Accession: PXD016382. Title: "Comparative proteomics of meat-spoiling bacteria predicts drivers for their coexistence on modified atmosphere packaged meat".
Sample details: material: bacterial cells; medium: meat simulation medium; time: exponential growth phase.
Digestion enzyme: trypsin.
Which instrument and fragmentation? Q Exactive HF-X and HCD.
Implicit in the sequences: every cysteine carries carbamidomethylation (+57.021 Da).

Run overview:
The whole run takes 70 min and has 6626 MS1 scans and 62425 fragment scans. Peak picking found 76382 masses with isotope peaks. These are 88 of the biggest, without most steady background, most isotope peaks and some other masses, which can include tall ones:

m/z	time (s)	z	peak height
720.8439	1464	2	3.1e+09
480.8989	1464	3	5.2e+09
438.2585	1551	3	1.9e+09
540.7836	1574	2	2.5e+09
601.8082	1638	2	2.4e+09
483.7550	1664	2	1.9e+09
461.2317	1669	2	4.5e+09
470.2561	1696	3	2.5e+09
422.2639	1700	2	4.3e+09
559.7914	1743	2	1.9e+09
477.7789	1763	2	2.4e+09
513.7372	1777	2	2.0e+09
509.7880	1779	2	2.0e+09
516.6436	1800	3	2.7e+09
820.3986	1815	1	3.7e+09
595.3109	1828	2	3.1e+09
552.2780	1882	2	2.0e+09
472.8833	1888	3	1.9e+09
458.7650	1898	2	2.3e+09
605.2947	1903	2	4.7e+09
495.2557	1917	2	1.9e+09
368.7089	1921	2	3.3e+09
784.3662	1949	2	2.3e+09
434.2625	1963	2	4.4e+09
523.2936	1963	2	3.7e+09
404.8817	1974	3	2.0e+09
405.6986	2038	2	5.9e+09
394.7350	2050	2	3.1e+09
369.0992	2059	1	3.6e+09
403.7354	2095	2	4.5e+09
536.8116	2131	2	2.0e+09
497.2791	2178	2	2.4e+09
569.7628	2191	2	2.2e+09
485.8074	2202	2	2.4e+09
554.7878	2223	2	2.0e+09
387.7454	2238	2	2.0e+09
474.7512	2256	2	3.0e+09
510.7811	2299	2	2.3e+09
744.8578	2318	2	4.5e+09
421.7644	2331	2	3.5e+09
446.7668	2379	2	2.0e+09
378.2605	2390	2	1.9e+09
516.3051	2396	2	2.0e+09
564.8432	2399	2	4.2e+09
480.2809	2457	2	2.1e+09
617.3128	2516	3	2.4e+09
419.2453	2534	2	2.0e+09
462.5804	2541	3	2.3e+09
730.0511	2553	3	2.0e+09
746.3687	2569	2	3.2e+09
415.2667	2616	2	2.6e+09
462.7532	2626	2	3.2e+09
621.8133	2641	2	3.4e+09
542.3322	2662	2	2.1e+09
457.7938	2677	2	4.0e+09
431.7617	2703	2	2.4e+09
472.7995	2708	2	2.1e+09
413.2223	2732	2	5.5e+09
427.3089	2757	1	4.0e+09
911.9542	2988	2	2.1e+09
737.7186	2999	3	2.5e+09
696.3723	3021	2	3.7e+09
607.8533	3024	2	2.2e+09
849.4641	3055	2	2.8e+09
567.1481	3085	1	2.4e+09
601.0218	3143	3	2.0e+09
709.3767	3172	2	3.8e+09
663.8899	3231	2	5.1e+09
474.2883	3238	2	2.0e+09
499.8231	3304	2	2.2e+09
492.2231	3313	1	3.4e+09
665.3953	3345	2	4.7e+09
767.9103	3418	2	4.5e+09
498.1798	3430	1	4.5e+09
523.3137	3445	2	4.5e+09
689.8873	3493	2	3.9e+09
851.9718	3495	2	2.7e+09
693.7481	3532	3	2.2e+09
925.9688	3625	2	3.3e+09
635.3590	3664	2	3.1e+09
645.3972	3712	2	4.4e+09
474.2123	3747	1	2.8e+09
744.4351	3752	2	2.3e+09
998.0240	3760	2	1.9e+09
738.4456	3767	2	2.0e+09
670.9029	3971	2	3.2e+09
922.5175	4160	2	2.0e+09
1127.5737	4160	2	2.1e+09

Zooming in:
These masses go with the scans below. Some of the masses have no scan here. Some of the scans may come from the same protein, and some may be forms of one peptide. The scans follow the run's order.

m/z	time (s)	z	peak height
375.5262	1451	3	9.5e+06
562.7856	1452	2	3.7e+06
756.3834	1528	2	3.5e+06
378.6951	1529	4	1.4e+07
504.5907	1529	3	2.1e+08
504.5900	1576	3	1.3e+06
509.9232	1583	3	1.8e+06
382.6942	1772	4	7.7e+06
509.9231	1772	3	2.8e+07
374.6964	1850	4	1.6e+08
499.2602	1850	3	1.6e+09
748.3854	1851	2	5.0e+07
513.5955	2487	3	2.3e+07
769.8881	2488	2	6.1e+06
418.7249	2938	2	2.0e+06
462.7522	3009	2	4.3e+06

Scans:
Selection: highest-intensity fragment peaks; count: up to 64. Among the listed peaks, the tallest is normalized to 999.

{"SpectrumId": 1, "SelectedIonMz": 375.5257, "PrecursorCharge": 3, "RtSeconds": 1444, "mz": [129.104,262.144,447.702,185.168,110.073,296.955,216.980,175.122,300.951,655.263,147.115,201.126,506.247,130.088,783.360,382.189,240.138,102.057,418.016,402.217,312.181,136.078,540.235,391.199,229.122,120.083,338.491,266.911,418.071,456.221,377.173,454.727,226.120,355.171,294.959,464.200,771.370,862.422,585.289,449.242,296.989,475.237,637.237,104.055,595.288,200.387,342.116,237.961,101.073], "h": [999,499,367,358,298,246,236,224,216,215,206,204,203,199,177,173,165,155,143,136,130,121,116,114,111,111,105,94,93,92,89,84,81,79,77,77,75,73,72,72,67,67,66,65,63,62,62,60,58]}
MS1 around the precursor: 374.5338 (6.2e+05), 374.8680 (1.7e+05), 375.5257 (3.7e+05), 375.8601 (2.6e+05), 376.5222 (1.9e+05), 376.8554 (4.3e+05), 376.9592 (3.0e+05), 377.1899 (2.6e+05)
Putative peptide: LVEKDYDDK
How sure: confident, 99%
Alternative assignments: -
Annotation:
129.10 → y_1-H2O+
262.14 → y_2+
447.70 → y_7-H2O++
185.17 → a_2+
655.26 → y_5+
147.12 → y_1+
506.25 → y_8++
130.09 → y_1-NH3+
783.36 → y_6+
102.06 → E immonium
136.08 → Y immonium
540.24 → y_4+
377.17 → y_3+

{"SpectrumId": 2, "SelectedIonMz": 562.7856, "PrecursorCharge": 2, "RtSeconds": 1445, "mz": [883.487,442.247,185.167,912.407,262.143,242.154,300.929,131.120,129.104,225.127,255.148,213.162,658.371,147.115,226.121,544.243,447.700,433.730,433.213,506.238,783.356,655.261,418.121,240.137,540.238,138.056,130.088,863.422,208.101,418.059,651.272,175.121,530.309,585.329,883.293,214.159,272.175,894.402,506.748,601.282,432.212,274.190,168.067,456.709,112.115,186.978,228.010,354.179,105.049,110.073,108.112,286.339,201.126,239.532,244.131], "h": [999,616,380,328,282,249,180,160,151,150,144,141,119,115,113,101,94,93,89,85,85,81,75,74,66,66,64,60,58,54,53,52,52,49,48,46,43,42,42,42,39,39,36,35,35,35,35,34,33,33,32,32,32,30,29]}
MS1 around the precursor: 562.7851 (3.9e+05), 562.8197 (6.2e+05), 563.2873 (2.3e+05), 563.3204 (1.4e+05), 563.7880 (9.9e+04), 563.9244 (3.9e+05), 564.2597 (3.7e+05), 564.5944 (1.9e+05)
Same neutral mass as scan 1, at another charge and at about the same time. Shared peaks include that scan's y_1+, y_2+, y_4+, y_5+, y_6+ and y_8++.
Putative peptide: LVEKDYDDK
How sure: confident, 99%
Alternative assignments: -
Annotation:
185.17 → a_2+
912.41 → y_7+
262.14 → y_2+
129.10 → y_1-H2O+
213.16 → b_2+
147.12 → y_1+
447.70 → y_7-H2O++
506.24 → y_8++
783.36 → y_6+
655.26 → y_5+
540.24 → y_4+
130.09 → y_1-NH3+
863.42 → b_7+
585.33 → b_5+
894.40 → y_7-H2O+
432.21 → b_7++
456.71 → y_7++
244.13 → y_2-H2O+

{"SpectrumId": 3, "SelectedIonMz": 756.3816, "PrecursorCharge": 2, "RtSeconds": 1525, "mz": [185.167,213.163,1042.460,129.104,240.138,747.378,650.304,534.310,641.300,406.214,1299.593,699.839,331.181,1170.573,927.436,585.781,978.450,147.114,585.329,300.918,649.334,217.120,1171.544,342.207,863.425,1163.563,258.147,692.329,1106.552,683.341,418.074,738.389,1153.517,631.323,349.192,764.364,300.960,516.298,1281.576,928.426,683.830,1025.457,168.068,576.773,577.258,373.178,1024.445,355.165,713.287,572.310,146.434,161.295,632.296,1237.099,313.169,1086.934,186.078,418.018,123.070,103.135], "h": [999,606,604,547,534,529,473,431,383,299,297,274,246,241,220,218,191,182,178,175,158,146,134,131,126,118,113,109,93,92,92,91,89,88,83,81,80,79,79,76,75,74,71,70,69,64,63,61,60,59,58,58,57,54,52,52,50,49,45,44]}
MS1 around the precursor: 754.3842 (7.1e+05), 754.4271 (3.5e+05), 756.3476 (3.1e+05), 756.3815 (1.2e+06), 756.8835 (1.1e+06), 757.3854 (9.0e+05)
Relative to scan 2, this peptide measures about 387.19 Da heavier. Shared peaks include scan 2's b_2+, b_5+, b_7+ and y_1+. Moved by the same mass, divided by the ion's charge: scan 2's y_2+ to 649.33 (y_5+ here), y_4+ to 927.44 (y_7+ here), y_5+ to 1042.46 (y_8+ here), y_7+ to 1299.59 (y_10+ here), y_7++ to 650.30 (y_10++ here).
Putative peptide: LVEKDYDDKGW[Oxidation]K
How sure: fairly confident, 90%
Alternative assignments: -
Annotation:
185.17 → a_2+
213.16 → b_2+
1042.46 → y_8+
129.10 → y_1-H2O+
240.14 → int(EK-H2O)
747.38 → prec-H2O++
650.30 → y_10++
534.31 → y_4+
641.30 → y_10-H2O++
406.21 → y_3+
1299.59 → y_10+
699.84 → y_11++
331.18 → y_2-H2O+
927.44 → y_7+
585.78 → y_9++
978.45 → b_8+
147.11 → y_1+
585.33 → b_5+
649.33 → y_5+
342.21 → b_3+
863.43 → b_7+
1163.56 → b_10+
258.15 → int(EK)
1106.55 → b_9+
631.32 → y_5-H2O+
349.19 → y_2+
764.36 → y_6+
516.30 → y_4-H2O+
1025.46 → y_8-H2O+ 13C
576.77 → y_9-H2O++
373.18 → int(EKD)
1024.45 → y_8-H2O+
355.17 → int(EKD-H2O)

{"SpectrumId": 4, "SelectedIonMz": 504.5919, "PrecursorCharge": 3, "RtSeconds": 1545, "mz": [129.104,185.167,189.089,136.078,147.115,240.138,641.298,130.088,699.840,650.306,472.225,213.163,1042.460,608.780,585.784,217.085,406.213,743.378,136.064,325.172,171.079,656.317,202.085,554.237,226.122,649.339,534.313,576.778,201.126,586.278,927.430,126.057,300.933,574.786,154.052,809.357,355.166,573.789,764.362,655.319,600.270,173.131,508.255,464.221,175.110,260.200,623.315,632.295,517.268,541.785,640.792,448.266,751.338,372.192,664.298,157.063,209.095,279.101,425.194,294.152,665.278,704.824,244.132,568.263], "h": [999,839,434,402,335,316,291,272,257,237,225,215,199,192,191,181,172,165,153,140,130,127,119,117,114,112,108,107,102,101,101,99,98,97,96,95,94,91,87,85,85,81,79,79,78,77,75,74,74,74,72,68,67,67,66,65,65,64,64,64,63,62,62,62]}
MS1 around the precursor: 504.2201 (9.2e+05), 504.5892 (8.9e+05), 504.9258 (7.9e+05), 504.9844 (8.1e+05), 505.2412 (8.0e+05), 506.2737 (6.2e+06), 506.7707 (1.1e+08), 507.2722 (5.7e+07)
Same neutral mass as scan 3, in a different charge state and at about the same time. Shared peaks include that scan's y_4+, y_5+, y_6+, y_7+, y_8+, y_9++, y_10++ and y_11++.
Putative peptide: LVEKDYDDKGW[Oxidation]K
How sure: leaning, 75%
Alternative assignments: another sequence or form [doubtful, 25%]
Annotation:
129.10 → y_1-H2O+
185.17 → a_2+
136.08 → Y immonium
147.12 → y_1+
641.30 → y_10-H2O++
130.09 → y_1-NH3+
699.84 → y_11++
650.31 → y_10++
213.16 → b_2+
1042.46 → y_8+
585.78 → y_9++
406.21 → y_3+
325.17 → y_5++
649.34 → y_5+
534.31 → y_4+
576.78 → y_9-H2O++
927.43 → y_7+
764.36 → y_6+
464.22 → y_7++
279.10 → int(DY)
244.13 → int(KD)

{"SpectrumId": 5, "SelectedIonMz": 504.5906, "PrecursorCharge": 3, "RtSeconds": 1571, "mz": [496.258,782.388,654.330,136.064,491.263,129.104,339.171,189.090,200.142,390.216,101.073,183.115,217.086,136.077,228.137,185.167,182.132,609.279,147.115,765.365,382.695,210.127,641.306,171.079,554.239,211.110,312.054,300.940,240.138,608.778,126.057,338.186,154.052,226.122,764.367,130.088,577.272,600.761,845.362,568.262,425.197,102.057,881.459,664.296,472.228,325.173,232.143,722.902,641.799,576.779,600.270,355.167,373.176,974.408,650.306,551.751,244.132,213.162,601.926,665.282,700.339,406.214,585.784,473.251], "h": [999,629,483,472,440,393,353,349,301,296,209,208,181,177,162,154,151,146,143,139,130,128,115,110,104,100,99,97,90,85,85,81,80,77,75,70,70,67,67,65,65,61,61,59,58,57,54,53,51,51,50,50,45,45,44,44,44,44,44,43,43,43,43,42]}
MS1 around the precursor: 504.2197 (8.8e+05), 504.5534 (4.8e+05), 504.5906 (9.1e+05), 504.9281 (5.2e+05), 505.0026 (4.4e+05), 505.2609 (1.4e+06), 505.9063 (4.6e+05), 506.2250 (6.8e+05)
Putative peptide: LVEKDYDDKGW[Oxidation]K
How sure: doubtful, 35%
Alternative assignments: another sequence or form [leaning, 65%]
Annotation:
129.10 → y_1-H2O+
136.08 → Y immonium
185.17 → a_2+
147.12 → y_1+
764.37 → y_6+
130.09 → y_1-NH3+
577.27 → y_9-NH3++
102.06 → E immonium
325.17 → y_5++
576.78 → y_9-H2O++
650.31 → y_10++
213.16 → b_2+
406.21 → y_3+
585.78 → y_9++

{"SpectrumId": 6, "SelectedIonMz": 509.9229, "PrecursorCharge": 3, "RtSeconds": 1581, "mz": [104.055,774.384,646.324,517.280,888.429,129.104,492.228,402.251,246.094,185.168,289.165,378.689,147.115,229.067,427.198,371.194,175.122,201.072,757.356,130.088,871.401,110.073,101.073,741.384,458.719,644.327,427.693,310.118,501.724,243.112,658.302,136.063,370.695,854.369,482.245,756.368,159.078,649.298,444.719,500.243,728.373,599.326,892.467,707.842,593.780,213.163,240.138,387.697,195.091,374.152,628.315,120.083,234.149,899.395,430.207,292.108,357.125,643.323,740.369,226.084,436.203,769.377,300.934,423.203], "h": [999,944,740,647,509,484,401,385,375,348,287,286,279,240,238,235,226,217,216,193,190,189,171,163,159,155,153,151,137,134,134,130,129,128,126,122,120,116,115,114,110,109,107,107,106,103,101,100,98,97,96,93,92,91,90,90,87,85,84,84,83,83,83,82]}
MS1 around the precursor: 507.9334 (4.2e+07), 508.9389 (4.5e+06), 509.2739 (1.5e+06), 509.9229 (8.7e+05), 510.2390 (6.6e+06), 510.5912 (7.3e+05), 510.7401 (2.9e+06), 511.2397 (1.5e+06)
Putative peptide: LVEKDYDDKGW[Dioxidation]K
How sure: doubtful, 35%
Alternative assignments: another sequence or form [leaning, 65%]
Annotation:
129.10 → y_1-H2O+
185.17 → a_2+
147.12 → y_1+
130.09 → y_1-NH3+
658.30 → y_10++
649.30 → y_10-H2O++
707.84 → y_11++
593.78 → y_9++
213.16 → b_2+

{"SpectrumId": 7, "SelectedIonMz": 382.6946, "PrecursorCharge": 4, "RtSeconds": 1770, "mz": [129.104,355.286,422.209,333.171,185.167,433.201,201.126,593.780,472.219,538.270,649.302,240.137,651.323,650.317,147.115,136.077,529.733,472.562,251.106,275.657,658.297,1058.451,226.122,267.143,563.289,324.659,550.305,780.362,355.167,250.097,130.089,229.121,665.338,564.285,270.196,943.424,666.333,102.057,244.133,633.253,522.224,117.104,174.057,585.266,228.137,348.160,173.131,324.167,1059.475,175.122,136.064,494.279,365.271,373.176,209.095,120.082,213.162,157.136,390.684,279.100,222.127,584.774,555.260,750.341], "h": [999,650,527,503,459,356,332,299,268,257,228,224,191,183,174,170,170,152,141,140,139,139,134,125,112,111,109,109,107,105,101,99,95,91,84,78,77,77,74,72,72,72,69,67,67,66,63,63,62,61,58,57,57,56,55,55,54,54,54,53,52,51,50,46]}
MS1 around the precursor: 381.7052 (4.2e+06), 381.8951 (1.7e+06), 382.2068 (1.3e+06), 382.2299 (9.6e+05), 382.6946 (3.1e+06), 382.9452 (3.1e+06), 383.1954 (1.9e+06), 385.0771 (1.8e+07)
Against scan 3, the neutral mass is about 16.00 Da heavier. Recurring here: scan 3's b_2+ and y_1+. Shifted by that mass: scan 3's y_3+ to 422.21, y_4+ to 550.31, y_5+ to 665.34, y_6+ to 780.36, y_7+ to 943.42.
Putative peptide: LVEKDYDDKGW[Dioxidation]K
How sure: fairly confident, 90%
Alternative assignments: -
Annotation:
129.10 → y_1-H2O+
422.21 → y_3+
333.17 → y_5++
185.17 → a_2+
201.13 → int(VE-CO)
593.78 → y_9++
472.22 → y_7++
649.30 → y_10-H2O++
147.12 → y_1+
136.08 → Y immonium
529.73 → y_8++
251.11 → int(DY-CO)
275.66 → y_4++
658.30 → y_10++
1058.45 → y_8+
267.14 → y_4-NH3++
324.66 → y_5-NH3++
550.31 → y_4+
780.36 → y_6+
355.17 → int(EKD-H2O)
130.09 → y_1-NH3+
229.12 → int(VE)
665.34 → y_5+
943.42 → y_7+
102.06 → E immonium
244.13 → int(KD)
522.22 → int(KDYD)
585.27 → y_9-NH3++
348.16 → y_2-NH3+
324.17 → y_5-H2O++
373.18 → int(EKD)
213.16 → b_2+
390.68 → y_6++
279.10 → int(DY)
584.77 → y_9-H2O++

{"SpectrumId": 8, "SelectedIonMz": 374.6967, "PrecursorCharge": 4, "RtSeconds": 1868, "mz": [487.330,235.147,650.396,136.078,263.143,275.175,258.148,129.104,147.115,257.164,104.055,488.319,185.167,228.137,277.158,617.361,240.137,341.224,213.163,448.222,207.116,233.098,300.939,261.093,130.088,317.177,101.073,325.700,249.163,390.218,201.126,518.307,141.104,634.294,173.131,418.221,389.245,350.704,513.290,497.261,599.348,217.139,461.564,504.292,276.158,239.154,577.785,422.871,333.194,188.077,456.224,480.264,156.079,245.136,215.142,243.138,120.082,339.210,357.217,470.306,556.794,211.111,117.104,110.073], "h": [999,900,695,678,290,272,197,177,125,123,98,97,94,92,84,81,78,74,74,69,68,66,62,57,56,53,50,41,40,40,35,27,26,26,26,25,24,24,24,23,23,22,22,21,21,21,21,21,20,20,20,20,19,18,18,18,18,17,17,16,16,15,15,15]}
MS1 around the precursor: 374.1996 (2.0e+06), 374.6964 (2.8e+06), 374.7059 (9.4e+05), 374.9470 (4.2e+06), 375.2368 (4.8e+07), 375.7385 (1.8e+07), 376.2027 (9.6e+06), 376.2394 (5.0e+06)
Relative to scan 3, this peptide measures about 15.99 Da lighter. Recurring here: scan 3's b_2+ and y_1+. Moved by the same mass, divided by the ion's charge: scan 3's y_2+ to 333.19, y_3+ to 390.22, y_4+ to 518.31, y_9++ to 577.79.
Putative peptide: LVEKDYDDKGWK
How sure: confident, 99%
Alternative assignments: -
Annotation:
136.08 → Y immonium
129.10 → y_1-H2O+
147.12 → y_1+
185.17 → a_2+
213.16 → b_2+
130.09 → y_1-NH3+
317.18 → y_5++
390.22 → y_3+
518.31 → y_4+
461.56 → y_11+++
577.79 → y_9++
333.19 → y_2+
456.22 → y_7++
470.31 → b_4+

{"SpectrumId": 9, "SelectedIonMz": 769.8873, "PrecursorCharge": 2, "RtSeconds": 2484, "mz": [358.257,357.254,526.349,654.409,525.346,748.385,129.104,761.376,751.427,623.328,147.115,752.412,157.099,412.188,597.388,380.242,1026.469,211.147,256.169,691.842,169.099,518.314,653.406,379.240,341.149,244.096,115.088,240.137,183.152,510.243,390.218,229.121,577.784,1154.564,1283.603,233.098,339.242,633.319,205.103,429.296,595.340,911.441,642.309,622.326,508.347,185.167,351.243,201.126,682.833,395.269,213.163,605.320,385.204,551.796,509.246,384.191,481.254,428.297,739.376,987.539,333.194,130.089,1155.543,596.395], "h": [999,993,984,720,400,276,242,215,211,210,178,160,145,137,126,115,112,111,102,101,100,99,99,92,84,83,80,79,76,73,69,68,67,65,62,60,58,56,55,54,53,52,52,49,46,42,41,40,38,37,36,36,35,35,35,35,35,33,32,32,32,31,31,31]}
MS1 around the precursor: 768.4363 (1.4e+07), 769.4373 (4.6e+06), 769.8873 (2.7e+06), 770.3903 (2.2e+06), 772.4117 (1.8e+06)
Compared with scan 8, this peptide measures about 43.00 Da heavier. The peaks in common include scan 8's y_1+, y_2+, y_3+, y_4+ and y_9++. Shifted by that mass: scan 8's b_2+ to 256.17.
Putative peptide: [Carbamyl]-LVEKDYDDKGWK
How sure: fairly confident, 85%
Alternative assignments: another sequence or form [doubtful, 15%]
Annotation:
748.39 → y_6+
129.10 → a_1+
761.38 → prec-NH3++
147.12 → y_1+
157.10 → b_1+
1026.47 → y_8+
256.17 → b_2+
691.84 → y_11++
518.31 → y_4+
390.22 → y_3+
577.78 → y_9++
1154.56 → y_9+
1283.60 → y_10+
911.44 → y_7+
642.31 → y_10++
682.83 → y_11-H2O++
333.19 → y_2+
130.09 → y_1-NH3+

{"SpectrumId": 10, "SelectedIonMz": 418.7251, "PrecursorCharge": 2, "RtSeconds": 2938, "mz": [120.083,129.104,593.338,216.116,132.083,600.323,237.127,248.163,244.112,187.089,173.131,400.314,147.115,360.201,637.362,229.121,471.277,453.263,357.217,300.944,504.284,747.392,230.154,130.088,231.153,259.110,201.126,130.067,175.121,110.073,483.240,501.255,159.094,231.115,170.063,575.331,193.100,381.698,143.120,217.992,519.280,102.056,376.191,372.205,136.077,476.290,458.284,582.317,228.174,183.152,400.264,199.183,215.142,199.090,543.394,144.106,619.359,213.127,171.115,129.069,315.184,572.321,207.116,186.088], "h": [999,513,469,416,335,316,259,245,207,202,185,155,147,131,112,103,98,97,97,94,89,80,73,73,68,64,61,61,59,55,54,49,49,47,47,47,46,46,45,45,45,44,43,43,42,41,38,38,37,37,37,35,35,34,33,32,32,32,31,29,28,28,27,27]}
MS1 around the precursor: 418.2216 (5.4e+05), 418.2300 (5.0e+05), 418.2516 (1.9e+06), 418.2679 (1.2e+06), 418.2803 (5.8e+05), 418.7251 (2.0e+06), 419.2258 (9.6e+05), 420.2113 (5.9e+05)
Putative peptide: GWKVEFA
How sure: fairly confident, 90%
Alternative assignments: -
Annotation:
120.08 → F immonium
593.34 → y_5+
216.12 → a_2+
600.32 → b_5+
237.13 → y_2+
244.11 → b_2+
229.12 → int(VE)
471.28 → b_4+
453.26 → b_4-H2O+
357.22 → int(KVE)
747.39 → b_6+
201.13 → int(VE-CO)
159.09 → W immonium
575.33 → y_5-H2O+
381.70 → y_6-NH3++
102.06 → E immonium
376.19 → int(VEF)
372.21 → b_3+
582.32 → b_5-H2O+
228.17 → int(KV)
315.18 → int(WK)

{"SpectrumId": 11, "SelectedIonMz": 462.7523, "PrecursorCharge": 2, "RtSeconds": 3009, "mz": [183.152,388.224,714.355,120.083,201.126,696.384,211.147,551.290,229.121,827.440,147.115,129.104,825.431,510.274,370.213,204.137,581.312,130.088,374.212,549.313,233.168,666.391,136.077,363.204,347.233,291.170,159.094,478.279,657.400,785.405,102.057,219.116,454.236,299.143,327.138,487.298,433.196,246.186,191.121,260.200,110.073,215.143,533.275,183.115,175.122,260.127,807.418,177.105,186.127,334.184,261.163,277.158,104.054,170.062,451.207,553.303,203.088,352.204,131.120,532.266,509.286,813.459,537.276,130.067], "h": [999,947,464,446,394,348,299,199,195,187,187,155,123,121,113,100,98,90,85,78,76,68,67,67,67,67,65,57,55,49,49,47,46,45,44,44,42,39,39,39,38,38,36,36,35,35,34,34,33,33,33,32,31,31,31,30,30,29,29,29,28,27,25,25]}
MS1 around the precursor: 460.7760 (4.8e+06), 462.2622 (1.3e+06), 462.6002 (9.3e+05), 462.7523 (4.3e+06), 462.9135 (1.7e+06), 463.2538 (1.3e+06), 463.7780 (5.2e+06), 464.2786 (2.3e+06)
Putative peptide: VEFAMTVK
How sure: confident, 99%
Alternative assignments: -
Annotation:
120.08 → F immonium
201.13 → a_2+
696.38 → y_6+
229.12 → b_2+
147.12 → y_1+
129.10 → y_1-H2O+
825.43 → y_7+
130.09 → y_1-NH3+
549.31 → y_5+
347.23 → y_3+
478.28 → y_4+
102.06 → E immonium
454.24 → prec-NH3++
246.19 → y_2+
807.42 → y_7-H2O+
104.05 → M immonium
451.21 → int(FAMT)

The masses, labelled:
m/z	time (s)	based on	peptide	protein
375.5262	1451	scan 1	LVEKDYDDK	pplA
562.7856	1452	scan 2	LVEKDYDDK	pplA
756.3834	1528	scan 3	LVEKDYDDKGW[Oxidation]K	pplA
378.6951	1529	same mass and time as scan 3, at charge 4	LVEKDYDDKGW[Oxidation]K	pplA
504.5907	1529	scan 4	LVEKDYDDKGW[Oxidation]K (uncertain)	pplA, if the peptide is right
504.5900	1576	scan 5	LVEKDYDDKGW[Oxidation]K (only a guess)	pplA, if the peptide is right
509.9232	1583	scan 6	LVEKDYDDKGW[Dioxidation]K (only a guess)	pplA, if the peptide is right
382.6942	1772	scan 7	LVEKDYDDKGW[Dioxidation]K	pplA
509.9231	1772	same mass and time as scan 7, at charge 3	LVEKDYDDKGW[Dioxidation]K	pplA
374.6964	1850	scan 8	LVEKDYDDKGWK	pplA
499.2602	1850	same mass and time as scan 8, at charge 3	LVEKDYDDKGWK	pplA
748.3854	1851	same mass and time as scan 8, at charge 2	LVEKDYDDKGWK	pplA
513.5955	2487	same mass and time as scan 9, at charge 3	[Carbamyl]-LVEKDYDDKGWK	pplA
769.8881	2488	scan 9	[Carbamyl]-LVEKDYDDKGWK	pplA
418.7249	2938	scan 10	GWKVEFA	pplA
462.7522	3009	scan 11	VEFAMTVK	pplA

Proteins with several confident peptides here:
- Scans 1, 2, 3, 7, 8, 9, 10 and 11: 4 peptides of Extracellular electron transfer flavoprotein PplA (pplA, A0AAW9K6Z1). These scans cover residues 71-90 of its 312 residues. Scans 4, 5 and 6 may belong here too.